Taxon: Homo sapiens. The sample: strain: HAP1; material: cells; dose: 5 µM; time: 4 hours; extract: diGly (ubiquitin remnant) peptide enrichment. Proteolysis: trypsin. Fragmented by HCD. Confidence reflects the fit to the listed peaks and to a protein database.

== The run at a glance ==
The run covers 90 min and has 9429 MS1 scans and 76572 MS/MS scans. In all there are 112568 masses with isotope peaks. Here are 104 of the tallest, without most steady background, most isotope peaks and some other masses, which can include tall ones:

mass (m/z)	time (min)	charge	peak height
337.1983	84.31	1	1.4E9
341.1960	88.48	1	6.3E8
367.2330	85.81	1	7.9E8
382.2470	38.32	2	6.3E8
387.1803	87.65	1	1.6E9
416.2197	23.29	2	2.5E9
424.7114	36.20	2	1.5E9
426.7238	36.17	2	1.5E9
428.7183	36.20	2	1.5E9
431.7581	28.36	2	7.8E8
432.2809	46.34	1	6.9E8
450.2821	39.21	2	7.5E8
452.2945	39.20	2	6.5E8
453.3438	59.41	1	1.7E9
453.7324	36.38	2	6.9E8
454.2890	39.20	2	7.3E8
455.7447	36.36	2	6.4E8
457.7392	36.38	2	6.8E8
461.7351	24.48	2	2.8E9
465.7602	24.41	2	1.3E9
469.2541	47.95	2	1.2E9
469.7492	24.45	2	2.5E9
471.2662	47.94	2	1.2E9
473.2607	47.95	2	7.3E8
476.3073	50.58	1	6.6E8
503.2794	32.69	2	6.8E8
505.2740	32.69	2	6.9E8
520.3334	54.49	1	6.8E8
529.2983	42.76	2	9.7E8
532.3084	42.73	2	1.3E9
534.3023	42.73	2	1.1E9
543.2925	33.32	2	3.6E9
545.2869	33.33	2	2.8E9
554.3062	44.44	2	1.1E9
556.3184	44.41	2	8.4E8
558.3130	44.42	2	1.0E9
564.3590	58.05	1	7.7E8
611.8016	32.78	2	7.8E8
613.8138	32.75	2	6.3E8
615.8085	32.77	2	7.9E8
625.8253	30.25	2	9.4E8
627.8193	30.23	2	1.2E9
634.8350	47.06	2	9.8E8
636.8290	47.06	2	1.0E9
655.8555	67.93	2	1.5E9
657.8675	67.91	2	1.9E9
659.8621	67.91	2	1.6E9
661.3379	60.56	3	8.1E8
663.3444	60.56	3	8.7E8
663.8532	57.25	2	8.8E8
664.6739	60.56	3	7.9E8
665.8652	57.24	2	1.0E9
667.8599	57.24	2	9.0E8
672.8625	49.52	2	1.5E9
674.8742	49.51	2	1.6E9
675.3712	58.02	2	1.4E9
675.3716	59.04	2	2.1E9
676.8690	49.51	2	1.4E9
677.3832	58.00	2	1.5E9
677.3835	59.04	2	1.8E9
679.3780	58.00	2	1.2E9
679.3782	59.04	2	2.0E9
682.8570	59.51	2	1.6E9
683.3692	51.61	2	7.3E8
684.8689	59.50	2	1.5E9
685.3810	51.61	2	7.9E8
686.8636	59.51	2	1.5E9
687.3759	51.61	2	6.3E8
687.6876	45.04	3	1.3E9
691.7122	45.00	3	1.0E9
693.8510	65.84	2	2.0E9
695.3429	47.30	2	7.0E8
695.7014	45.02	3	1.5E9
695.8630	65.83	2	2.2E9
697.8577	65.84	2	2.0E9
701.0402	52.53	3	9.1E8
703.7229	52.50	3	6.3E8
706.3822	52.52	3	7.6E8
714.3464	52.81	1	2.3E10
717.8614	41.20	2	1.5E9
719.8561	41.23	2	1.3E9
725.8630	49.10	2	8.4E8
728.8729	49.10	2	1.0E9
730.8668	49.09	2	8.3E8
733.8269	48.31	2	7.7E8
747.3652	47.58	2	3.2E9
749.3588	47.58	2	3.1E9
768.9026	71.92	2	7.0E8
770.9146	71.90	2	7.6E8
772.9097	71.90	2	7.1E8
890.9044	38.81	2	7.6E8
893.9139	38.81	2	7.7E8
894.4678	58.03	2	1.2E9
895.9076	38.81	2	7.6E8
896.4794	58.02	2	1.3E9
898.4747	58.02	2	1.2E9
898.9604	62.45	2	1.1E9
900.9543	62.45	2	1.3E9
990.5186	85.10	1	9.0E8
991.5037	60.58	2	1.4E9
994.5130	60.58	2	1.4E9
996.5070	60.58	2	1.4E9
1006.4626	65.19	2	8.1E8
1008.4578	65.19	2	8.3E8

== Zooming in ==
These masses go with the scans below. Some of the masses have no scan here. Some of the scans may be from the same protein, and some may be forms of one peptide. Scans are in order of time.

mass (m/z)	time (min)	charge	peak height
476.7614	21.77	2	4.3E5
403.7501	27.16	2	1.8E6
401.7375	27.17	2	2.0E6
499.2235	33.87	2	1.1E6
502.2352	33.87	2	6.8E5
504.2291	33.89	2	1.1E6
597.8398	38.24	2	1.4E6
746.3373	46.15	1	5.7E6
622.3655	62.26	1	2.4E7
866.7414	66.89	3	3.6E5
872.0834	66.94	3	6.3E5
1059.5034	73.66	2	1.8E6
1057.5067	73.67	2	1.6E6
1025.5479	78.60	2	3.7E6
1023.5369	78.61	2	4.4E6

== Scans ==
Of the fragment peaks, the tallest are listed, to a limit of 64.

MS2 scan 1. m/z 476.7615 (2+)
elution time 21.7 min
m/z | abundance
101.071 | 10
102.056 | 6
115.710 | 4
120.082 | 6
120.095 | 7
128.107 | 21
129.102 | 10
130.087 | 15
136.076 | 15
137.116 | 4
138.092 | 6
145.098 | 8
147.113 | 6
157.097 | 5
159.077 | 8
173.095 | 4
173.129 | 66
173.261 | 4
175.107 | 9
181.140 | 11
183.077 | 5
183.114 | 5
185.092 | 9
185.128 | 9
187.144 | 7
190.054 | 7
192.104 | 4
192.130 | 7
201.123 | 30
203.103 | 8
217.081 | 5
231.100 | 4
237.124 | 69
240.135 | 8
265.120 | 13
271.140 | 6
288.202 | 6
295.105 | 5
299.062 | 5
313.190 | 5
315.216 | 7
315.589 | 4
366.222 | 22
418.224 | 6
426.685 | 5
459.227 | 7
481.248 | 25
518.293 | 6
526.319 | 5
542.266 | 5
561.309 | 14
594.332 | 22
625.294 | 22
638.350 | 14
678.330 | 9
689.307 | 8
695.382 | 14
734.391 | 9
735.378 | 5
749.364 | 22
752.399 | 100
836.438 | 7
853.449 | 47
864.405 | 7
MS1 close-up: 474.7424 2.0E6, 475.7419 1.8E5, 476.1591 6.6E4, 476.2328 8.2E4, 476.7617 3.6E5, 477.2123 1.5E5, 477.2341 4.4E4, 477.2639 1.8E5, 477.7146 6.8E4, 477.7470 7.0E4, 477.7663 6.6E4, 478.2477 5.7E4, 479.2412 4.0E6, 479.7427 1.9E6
Matches:
1) VTGTLDANR[+6.0201]	99%
From: Fascin (FSCN1, Q16658)
Explained peaks: 159.08 is internal TG; 173.13 is a_2; 181.14 is y_1; 183.11 is b_2-H2O; 201.12 is b_2; 240.14 is b_3-H2O; 366.22 is y_3; 418.22 is y_8-H2O^2; 481.25 is y_4; 594.33 is y_5; 695.38 is y_6; 734.39 is y_7-H2O; 735.38 is y_7-NH3; 752.40 is y_7; 853.45 is y_8

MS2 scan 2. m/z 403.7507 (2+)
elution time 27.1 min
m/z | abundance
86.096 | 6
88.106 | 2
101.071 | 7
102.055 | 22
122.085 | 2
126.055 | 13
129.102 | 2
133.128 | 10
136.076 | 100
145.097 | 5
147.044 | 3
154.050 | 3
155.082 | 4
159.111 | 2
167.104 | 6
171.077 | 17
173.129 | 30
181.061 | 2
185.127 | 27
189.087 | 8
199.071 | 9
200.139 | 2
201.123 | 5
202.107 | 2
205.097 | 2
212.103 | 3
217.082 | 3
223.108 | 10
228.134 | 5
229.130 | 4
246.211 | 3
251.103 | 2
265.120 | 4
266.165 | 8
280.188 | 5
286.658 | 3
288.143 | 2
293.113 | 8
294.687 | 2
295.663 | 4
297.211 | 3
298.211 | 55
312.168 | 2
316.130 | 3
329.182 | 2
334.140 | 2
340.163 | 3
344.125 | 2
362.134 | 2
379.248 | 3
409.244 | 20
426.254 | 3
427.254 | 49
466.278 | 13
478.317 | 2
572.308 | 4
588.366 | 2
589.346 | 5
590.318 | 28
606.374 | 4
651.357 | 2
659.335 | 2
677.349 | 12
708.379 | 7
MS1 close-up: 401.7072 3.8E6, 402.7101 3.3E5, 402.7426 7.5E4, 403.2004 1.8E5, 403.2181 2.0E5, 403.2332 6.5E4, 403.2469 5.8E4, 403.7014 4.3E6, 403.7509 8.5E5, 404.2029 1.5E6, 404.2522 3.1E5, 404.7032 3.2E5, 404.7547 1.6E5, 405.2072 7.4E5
Matches:
1) TVQVIK[+4.0251]D	60%
2) anything else	40%
From: Cardiolipin synthase (CMP-forming) (CRLS1, Q9UJA2), if the peptide is right
Explained peaks: 86.10 is imm(L/I); 101.07 is imm(Q); 173.13 is a_2; 201.12 is b_2; 266.17 is y_2; 294.69 is y_5-H2O^2; 329.18 is b_3; 379.25 is y_3; 478.32 is y_4; 588.37 is y_5-H2O; 589.35 is y_5-NH3; 606.37 is y_5

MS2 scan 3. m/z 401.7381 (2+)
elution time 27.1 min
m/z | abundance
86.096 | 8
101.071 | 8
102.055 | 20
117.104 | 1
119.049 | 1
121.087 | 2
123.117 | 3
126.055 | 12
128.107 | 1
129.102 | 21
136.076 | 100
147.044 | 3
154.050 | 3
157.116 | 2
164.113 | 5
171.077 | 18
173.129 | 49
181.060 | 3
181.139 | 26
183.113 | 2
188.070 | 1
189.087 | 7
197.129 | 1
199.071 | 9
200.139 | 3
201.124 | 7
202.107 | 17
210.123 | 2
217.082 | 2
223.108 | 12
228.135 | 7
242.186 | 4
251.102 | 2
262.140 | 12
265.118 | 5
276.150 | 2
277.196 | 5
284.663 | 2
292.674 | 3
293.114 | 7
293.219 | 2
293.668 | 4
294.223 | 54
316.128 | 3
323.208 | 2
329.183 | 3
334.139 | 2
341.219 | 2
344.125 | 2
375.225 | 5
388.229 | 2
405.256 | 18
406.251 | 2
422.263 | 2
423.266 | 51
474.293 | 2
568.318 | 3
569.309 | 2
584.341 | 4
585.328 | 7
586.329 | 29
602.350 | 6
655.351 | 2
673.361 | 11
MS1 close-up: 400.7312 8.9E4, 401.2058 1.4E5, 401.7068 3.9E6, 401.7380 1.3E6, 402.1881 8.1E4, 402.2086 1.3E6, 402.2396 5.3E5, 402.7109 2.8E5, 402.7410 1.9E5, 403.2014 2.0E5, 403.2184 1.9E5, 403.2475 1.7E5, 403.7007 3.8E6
Matches:
1) TVQVIKD	95%
From: Cardiolipin synthase (CMP-forming) (CRLS1, Q9UJA2)
Explained peaks: 86.10 is imm(L/I); 101.07 is imm(Q); 173.13 is a_2; 183.11 is b_2-H2O; 201.12 is b_2; 262.14 is y_2; 292.67 is y_5-H2O^2; 329.18 is b_3; 375.23 is y_3; 474.29 is y_4; 584.34 is y_5-H2O; 585.33 is y_5-NH3; 602.35 is y_5

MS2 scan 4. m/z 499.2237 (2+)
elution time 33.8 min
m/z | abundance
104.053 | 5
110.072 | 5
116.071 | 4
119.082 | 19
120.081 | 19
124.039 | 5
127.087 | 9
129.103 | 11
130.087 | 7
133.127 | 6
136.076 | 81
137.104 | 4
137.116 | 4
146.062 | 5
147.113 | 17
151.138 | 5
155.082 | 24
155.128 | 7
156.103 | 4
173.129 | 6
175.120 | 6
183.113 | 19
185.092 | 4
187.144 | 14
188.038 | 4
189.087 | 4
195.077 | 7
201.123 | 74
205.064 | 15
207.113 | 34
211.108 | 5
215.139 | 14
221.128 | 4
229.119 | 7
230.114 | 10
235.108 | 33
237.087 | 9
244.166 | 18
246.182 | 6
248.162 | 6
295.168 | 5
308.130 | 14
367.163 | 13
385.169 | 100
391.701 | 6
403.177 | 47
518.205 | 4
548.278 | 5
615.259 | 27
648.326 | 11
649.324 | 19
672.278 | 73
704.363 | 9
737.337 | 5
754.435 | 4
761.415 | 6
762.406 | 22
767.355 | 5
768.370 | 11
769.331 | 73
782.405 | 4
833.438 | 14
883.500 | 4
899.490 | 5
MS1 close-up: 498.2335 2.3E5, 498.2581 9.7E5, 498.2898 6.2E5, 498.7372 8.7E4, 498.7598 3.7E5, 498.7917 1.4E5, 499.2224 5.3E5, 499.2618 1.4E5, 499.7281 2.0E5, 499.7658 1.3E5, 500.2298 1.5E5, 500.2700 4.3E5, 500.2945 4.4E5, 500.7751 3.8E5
Matches:
1) EVPGPDC[+125.0477]R	90%
From: Fascin (FSCN1, Q16658)
Explained peaks: 127.09 is internal PG-CO; 155.08 is internal PG; 175.12 is y_1; 201.12 is a_2; 211.11 is b_2-H2O; 229.12 is b_2; 308.13 is y_4^2; 367.16 is internal PGPD; 385.17 is y_6^2; 403.18 is y_2; 518.21 is y_3; 615.26 is y_4; 672.28 is y_5; 769.33 is y_6

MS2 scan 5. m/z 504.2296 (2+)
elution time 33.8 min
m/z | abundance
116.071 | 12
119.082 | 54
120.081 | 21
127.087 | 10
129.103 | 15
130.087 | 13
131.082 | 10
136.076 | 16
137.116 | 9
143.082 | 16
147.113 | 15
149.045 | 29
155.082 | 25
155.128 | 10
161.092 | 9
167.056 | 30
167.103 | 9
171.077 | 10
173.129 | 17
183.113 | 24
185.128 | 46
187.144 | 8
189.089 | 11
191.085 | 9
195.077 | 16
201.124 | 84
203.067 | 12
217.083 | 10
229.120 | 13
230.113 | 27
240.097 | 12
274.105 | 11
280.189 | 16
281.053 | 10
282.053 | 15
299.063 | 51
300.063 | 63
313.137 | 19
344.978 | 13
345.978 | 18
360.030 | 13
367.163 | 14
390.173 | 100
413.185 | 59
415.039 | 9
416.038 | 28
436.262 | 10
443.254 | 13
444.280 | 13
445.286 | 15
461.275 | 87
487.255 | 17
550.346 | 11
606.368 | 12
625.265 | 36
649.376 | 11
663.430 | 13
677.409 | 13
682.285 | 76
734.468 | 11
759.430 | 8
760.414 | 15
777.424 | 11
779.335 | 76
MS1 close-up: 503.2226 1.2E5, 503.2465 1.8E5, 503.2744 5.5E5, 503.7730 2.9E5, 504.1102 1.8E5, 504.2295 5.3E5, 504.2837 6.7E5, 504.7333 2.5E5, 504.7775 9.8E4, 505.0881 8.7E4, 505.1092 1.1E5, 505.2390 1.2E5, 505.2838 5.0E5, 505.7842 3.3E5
Compared with scan 4, the neutral mass is about 10.01 Da heavier. Shared peaks include scan 4's b_2. Shifted by that mass, divided by the ion's charge: scan 4's y_1 to 185.13, y_2 to 413.19, y_4 to 625.27, y_4^2 to 313.14, y_5 to 682.29.
Matches:
1) EVPGPDC[+125.0477]R[+10.0083]	70%
2) anything else	30%
From: Fascin (FSCN1, Q16658), if the peptide is right
Explained peaks: 185.13 is y_1; 201.12 is a_2; 229.12 is b_2; 313.14 is y_4^2; 367.16 is internal PGPD; 390.17 is y_6^2; 413.19 is y_2; 625.27 is y_4; 682.29 is y_5; 779.34 is y_6

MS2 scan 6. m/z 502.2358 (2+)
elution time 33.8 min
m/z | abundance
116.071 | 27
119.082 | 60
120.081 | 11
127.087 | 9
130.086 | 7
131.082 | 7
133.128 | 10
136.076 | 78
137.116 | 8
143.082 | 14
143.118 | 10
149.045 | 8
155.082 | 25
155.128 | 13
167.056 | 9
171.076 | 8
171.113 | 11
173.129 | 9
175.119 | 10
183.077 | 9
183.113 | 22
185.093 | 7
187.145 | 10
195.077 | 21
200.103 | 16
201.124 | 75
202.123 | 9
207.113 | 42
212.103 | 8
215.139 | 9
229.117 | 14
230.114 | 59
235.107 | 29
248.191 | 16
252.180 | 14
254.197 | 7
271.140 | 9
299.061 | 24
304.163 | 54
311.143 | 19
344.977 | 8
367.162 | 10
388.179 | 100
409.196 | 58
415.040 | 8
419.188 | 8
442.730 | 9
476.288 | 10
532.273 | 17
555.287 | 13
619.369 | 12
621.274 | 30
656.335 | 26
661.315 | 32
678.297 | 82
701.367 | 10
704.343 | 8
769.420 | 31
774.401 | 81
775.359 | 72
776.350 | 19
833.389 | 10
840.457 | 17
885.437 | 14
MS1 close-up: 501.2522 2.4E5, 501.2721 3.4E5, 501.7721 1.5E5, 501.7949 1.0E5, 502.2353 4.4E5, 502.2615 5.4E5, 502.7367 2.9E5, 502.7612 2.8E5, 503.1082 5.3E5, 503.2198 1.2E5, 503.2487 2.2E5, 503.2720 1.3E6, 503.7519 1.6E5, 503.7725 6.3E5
Matches:
1) EVPGPDC[+125.0477]R[+6.0201]	40%
2) anything else	60%
From: Fascin (FSCN1, Q16658), if the peptide is right
Explained peaks: 201.12 is a_2; 229.12 is b_2; 311.14 is y_4^2; 367.16 is internal PGPD; 388.18 is y_6^2; 409.20 is y_2; 621.27 is y_4; 678.30 is y_5; 775.36 is y_6

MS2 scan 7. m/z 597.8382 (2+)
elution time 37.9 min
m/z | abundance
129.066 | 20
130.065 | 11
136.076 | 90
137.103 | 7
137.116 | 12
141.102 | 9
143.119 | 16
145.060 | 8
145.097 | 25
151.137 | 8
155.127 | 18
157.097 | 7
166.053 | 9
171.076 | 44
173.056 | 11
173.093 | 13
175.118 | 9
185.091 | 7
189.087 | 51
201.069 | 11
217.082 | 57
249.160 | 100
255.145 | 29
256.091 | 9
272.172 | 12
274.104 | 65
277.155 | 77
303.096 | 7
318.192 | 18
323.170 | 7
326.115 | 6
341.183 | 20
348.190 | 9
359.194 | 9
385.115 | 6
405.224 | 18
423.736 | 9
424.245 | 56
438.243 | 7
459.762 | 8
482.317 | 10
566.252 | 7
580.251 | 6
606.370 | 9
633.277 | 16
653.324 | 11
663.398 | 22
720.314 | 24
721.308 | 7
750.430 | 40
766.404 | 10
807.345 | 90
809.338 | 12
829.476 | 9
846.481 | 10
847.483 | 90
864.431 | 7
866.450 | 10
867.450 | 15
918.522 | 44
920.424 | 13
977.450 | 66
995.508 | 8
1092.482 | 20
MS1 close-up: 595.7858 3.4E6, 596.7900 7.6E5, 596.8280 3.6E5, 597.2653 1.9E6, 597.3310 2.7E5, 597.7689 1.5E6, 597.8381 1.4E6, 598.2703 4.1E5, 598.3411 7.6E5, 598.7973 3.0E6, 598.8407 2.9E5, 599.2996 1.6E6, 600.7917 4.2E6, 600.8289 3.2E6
Matches:
1) YLAPSGPSGTLK[+4.0251]	99%
From: Fascin (FSCN1, Q16658)
Explained peaks: 136.08 is imm(Y); 151.14 is y_1; 249.16 is a_2; 277.16 is b_2; 348.19 is b_3; 359.19 is internal SGTL; 424.25 is y_9^2; 459.76 is y_10^2; 606.37 is y_6; 663.40 is y_7; 750.43 is y_8; 829.48 is y_9-H2O; 847.48 is y_9; 918.52 is y_10

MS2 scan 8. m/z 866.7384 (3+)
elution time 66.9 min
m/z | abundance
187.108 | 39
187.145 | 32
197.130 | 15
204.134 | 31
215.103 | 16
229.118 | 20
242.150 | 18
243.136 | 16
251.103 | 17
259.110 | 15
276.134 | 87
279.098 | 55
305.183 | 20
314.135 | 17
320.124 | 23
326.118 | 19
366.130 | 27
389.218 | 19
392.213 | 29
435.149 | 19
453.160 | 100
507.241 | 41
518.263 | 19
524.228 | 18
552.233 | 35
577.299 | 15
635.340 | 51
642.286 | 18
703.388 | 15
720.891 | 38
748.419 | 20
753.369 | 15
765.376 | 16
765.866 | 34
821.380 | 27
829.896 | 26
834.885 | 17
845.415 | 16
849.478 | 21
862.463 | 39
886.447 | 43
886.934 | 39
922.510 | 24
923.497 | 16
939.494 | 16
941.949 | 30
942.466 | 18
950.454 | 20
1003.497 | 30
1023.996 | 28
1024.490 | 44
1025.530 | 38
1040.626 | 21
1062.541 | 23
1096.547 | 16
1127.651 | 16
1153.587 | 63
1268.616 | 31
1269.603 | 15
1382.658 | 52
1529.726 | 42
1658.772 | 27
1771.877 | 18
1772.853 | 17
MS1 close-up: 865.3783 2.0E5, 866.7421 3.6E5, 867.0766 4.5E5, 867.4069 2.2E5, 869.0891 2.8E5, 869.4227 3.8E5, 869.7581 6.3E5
Matches:
1) SSYDVFQLEFNDGAYNIKDSTGK	99%
From: Fascin (FSCN1, Q16658)
Explained peaks: 187.11 is y_2-NH3; 204.13 is y_2; 215.10 is internal DV; 242.15 is internal QL; 243.14 is internal LE; 251.10 is internal SY; 276.13 is internal FQ; 279.10 is internal YD; 305.18 is y_3; 320.12 is b_3-H2O; 366.13 is internal SYD; 389.22 is internal FQL; 392.21 is y_4; 435.15 is b_4-H2O; 453.16 is b_4; 507.24 is y_5; 518.26 is internal FQLE; 552.23 is b_5; 577.30 is y_11^2; 635.34 is y_6; 748.42 is y_7; 765.38 is y_14^2; 821.38 is y_15-NH3^2; 829.90 is y_15^2; 862.46 is y_8; 941.95 is y_17-NH3^2; 950.45 is y_17^2; 1024.00 is y_18^2; 1024.49 is y_18^2 isotope; 1025.53 is y_9; 1153.59 is y_11; 1268.62 is y_12; 1382.66 is y_13; 1529.73 is y_14; 1658.77 is y_15; 1771.88 is y_16

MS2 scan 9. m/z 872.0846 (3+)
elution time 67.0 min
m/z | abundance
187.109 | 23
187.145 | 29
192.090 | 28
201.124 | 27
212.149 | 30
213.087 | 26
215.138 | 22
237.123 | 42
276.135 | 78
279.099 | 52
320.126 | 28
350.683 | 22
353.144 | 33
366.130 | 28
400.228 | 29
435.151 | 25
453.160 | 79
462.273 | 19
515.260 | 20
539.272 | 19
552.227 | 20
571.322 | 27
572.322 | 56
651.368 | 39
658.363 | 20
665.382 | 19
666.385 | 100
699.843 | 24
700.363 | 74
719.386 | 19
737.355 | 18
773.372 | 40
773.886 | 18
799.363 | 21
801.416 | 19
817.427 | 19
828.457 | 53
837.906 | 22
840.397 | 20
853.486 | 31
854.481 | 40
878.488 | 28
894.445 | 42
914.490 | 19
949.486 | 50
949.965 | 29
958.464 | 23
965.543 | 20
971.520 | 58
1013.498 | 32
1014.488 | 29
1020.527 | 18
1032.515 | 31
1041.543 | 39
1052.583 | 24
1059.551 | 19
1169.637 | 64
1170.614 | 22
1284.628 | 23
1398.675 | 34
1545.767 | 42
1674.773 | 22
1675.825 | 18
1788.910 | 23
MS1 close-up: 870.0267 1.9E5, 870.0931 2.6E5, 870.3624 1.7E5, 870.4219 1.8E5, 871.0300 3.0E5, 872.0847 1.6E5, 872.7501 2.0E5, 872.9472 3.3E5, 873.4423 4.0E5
Relative to scan 8, the neutral mass is about 16.04 Da heavier. Shared peaks include scan 8's b_4 and b_5. Shifted by that mass: scan 8's y_6 to 651.37, y_8 to 878.49, y_12 to 1284.63, y_13 to 1398.68, y_14 to 1545.77.
Matches:
1) SSYDVFQLEFNDGAYNIK[+8.0142]DSTGK[+8.0142]	99%
From: Fascin (FSCN1, Q16658)
Explained peaks: 212.15 is y_2; 320.13 is b_3-H2O; 366.13 is internal SYD; 400.23 is y_4; 435.15 is b_4-H2O; 453.16 is b_4; 515.26 is y_5; 552.23 is b_5; 651.37 is y_6; 699.84 is y_13^2; 773.37 is y_14^2; 837.91 is y_15^2; 878.49 is y_8; 894.45 is y_16^2; 949.97 is y_17-NH3^2; 958.46 is y_17^2; 1041.54 is y_9; 1284.63 is y_12; 1398.68 is y_13; 1545.77 is y_14; 1674.77 is y_15

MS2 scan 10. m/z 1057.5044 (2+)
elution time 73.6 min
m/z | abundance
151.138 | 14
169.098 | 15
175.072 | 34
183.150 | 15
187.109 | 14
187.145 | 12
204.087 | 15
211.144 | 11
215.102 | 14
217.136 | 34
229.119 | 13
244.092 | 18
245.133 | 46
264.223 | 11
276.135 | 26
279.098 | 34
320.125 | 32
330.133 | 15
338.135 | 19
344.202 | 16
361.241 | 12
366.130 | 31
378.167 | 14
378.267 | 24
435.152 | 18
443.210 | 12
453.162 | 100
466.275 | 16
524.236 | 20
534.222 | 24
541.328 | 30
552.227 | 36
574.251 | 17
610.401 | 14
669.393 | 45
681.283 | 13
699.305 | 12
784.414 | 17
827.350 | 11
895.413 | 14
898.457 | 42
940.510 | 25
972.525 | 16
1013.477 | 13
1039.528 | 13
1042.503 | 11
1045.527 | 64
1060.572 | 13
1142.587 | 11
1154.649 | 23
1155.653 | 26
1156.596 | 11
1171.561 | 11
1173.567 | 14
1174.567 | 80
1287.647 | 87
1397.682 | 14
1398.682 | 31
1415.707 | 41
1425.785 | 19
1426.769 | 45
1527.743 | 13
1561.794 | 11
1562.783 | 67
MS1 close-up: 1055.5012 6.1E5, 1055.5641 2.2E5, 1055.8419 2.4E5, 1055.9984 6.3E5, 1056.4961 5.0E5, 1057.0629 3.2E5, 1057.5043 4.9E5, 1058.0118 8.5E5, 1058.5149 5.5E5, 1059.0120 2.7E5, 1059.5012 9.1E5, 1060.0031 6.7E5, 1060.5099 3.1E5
Against scan 8, this peptide measures about 484.20 Da lighter. Shared peaks include that scan's b_4 and b_5. Moved by the same mass: that scan's y_6 to 151.14 (y_1 here), y_7 to 264.22 (y_2 here), y_8 to 378.27 (y_3 here), y_9 to 541.33 (y_4 here), y_11 to 669.39 (y_6 here).
Matches:
1) SSYDVFQLEFNDGAYNIK[+4.0251]	99%
From: Fascin (FSCN1, Q16658)
Explained peaks: 151.14 is y_1; 175.07 is b_2; 187.11 is internal DV-CO; 215.10 is internal DV; 244.09 is internal DGA; 264.22 is y_2; 276.14 is internal FQ; 279.10 is internal YD; 320.13 is b_3-H2O; 338.14 is b_3; 361.24 is y_3-NH3; 366.13 is internal SYD; 378.17 is internal YDV; 378.27 is y_3; 435.15 is b_4-H2O; 453.16 is b_4; 524.24 is a_5; 534.22 is b_5-H2O; 541.33 is y_4; 552.23 is b_5; 669.39 is y_6; 681.28 is b_6-H2O; 699.31 is b_6; 784.41 is y_7; 827.35 is b_7; 898.46 is y_8; 1045.53 is y_9; 1174.57 is y_10; 1287.65 is y_11; 1397.68 is y_12-H2O; 1398.68 is y_12-NH3; 1415.71 is y_12; 1562.78 is y_13

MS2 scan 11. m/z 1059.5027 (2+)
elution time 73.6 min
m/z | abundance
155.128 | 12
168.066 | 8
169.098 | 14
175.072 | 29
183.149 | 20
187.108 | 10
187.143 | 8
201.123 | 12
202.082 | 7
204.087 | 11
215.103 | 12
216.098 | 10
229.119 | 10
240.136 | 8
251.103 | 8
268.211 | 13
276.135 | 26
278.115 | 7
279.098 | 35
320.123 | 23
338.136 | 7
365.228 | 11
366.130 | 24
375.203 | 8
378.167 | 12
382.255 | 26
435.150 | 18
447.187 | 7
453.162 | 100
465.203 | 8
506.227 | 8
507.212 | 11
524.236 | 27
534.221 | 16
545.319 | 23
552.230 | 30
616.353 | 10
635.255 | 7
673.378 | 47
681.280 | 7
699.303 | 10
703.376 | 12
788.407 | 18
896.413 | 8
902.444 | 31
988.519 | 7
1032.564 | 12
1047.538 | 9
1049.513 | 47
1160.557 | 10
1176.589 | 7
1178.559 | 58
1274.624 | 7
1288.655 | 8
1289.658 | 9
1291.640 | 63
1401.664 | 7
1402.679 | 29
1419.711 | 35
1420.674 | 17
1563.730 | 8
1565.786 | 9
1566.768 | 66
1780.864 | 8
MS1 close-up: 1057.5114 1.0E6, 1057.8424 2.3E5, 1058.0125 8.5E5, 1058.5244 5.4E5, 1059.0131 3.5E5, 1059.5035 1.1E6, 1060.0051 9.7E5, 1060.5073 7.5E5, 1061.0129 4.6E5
Compared with scan 9, this peptide measures about 496.24 Da lighter. Recurring here: that scan's b_4 and b_5. Moved by the same mass: scan 9's y_6 to 155.13 (y_1 here), y_8 to 382.26 (y_3 here), y_13 to 902.44 (y_8 here), y_14 to 1049.51 (y_9 here).
Matches:
1) SSYDVFQLEFNDGAYNIK[+8.0142]	99%
From: Fascin (FSCN1, Q16658)
Explained peaks: 155.13 is y_1; 175.07 is b_2; 187.11 is internal DV-CO; 215.10 is internal DV; 251.10 is internal SY; 268.21 is y_2; 276.14 is internal FQ; 278.12 is internal YN; 279.10 is internal YD; 320.12 is b_3-H2O; 338.14 is b_3; 365.23 is y_3-NH3; 366.13 is internal SYD; 375.20 is internal VFQ; 378.17 is internal YDV; 382.26 is y_3; 435.15 is b_4-H2O; 453.16 is b_4; 465.20 is internal SYDV; 524.24 is a_5; 534.22 is b_5-H2O; 545.32 is y_4; 552.23 is b_5; 616.35 is y_5; 673.38 is y_6; 681.28 is b_6-H2O; 699.30 is b_6; 788.41 is y_7; 902.44 is y_8; 1049.51 is y_9; 1160.56 is y_10-H2O; 1178.56 is y_10; 1274.62 is y_11-NH3; 1291.64 is y_11; 1402.68 is y_12-NH3; 1419.71 is y_12; 1566.77 is y_13; 1780.86 is y_15

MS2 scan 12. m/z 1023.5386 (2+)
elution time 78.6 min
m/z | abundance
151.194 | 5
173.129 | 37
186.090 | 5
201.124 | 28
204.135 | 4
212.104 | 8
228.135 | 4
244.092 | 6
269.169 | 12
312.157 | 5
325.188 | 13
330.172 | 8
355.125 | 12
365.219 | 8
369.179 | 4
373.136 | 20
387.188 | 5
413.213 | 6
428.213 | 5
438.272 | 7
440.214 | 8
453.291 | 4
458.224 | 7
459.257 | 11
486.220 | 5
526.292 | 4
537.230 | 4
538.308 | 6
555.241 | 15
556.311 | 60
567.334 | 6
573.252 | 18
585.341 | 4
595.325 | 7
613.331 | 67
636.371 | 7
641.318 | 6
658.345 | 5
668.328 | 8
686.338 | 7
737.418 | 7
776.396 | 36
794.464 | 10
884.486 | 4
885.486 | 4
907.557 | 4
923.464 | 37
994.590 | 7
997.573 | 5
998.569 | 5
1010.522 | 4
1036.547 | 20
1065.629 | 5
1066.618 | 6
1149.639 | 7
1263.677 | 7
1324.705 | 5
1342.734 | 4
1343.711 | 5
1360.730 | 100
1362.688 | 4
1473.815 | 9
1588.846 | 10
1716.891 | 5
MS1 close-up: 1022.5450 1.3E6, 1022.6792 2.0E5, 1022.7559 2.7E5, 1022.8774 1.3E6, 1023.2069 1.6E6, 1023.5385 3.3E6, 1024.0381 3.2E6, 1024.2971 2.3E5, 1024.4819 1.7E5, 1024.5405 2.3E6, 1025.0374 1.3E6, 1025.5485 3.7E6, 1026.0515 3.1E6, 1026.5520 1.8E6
Matches:
1) SLEGADLPNLLFYGPPGTGK	99%
From: Replication factor C subunit 4 (RFC4, P35249)
Explained peaks: 173.13 is a_2; 201.12 is b_2; 204.14 is y_2; 212.10 is internal PN; 228.14 is internal NL; 244.09 is internal GAD; 312.16 is b_3-H2O; 325.19 is internal LPN; 369.18 is b_4-H2O; 373.14 is internal EGAD; 387.19 is b_4; 438.27 is internal LPNL; 440.21 is b_5-H2O; 458.22 is b_5; 459.26 is y_5; 555.24 is b_6-H2O; 556.31 is y_6; 573.25 is b_6; 585.34 is internal PNLLF; 595.33 is y_7-H2O; 613.33 is y_7; 658.35 is a_7; 668.33 is b_7-H2O; 686.34 is b_7; 737.42 is y_14^2; 776.40 is y_8; 923.46 is y_9; 1010.52 is b_10; 1036.55 is y_10; 1149.64 is y_11; 1263.68 is y_12; 1343.71 is y_13-NH3; 1360.73 is y_13; 1473.82 is y_14; 1588.85 is y_15; 1716.89 is y_17

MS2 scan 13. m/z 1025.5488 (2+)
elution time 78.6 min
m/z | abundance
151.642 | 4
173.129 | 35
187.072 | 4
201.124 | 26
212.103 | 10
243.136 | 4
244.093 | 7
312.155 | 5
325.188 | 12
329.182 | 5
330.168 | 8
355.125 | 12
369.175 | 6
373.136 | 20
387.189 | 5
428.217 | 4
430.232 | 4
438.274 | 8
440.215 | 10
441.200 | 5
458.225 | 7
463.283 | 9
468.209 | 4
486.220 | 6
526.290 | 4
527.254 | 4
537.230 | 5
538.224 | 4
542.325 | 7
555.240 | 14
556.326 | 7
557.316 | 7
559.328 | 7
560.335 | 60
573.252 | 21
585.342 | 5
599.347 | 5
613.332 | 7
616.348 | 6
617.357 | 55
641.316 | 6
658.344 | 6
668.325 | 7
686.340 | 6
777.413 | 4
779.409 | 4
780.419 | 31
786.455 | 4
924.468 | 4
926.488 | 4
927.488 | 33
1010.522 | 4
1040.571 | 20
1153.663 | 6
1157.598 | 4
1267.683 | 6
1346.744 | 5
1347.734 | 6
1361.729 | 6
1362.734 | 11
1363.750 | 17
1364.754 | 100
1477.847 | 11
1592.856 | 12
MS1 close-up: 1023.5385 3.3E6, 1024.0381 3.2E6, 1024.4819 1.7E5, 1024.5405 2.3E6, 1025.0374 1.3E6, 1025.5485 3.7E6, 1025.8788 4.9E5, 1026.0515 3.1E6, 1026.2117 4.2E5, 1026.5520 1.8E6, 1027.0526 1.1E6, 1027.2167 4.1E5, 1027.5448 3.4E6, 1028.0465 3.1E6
Against scan 12, this peptide measures about 4.02 Da heavier. Recurring here: scan 12's b_2, b_4, b_5, b_6, b_7 and b_10. Moved by the same mass: scan 12's y_5 to 463.28, y_6 to 560.34, y_7 to 617.36, y_8 to 780.42, y_9 to 927.49.
Matches:
1) SLEGADLPNLLFYGPPGTGK[+4.0251]	99%
From: Replication factor C subunit 4 (RFC4, P35249)
Explained peaks: 173.13 is a_2; 187.07 is internal EG; 201.12 is b_2; 212.10 is internal PN; 243.14 is internal LE; 244.09 is internal GAD; 312.16 is b_3-H2O; 325.19 is internal LPN; 330.17 is b_3; 369.18 is b_4-H2O; 373.14 is internal EGAD; 387.19 is b_4; 430.23 is a_5; 438.27 is internal LPNL; 440.22 is b_5-H2O; 458.23 is b_5; 463.28 is y_5; 542.33 is y_6-H2O; 555.24 is b_6-H2O; 560.34 is y_6; 573.25 is b_6; 585.34 is internal PNLLF; 599.35 is y_7-H2O; 617.36 is y_7; 658.34 is a_7; 668.33 is b_7-H2O; 686.34 is b_7; 780.42 is y_8; 927.49 is y_9; 1010.52 is b_10; 1040.57 is y_10; 1153.66 is y_11; 1346.74 is y_13-H2O; 1347.73 is y_13-NH3; 1364.75 is y_13; 1477.85 is y_14; 1592.86 is y_15

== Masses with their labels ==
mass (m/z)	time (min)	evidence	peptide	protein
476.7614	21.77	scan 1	VTGTLDANR[+6.0201]	FSCN1
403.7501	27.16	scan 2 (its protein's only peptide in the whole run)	TVQVIK[+4.0251]D (uncertain)	CRLS1, if the peptide is right (rests on one peptide)
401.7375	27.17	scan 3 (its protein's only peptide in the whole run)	TVQVIKD	CRLS1 (rests on one peptide)
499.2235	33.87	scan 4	EVPGPDC[+125.0477]R	FSCN1
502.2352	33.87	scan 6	EVPGPDC[+125.0477]R[+6.0201] (only a guess)	FSCN1, if the peptide is right
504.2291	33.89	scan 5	EVPGPDC[+125.0477]R[+10.0083] (uncertain)	FSCN1, if the peptide is right
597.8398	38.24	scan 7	YLAPSGPSGTLK[+4.0251]	FSCN1
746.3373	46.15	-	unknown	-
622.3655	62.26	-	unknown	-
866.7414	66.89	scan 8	SSYDVFQLEFNDGAYNIKDSTGK	FSCN1
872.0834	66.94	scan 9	SSYDVFQLEFNDGAYNIK[+8.0142]DSTGK[+8.0142]	FSCN1
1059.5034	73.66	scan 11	SSYDVFQLEFNDGAYNIK[+8.0142]	FSCN1
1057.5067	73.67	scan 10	SSYDVFQLEFNDGAYNIK[+4.0251]	FSCN1
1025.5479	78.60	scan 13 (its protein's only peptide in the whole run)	SLEGADLPNLLFYGPPGTGK[+4.0251]	RFC4 (rests on one peptide)
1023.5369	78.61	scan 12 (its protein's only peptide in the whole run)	SLEGADLPNLLFYGPPGTGK	RFC4 (rests on one peptide)

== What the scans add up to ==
- Scans 1, 4, 7, 8, 9, 10 and 11: 5 peptides of Fascin (FSCN1, Q16658). These scans cover residues 83-90, 230-241 and 400-431 of its 493 residues. Scans 5 and 6 may belong here too.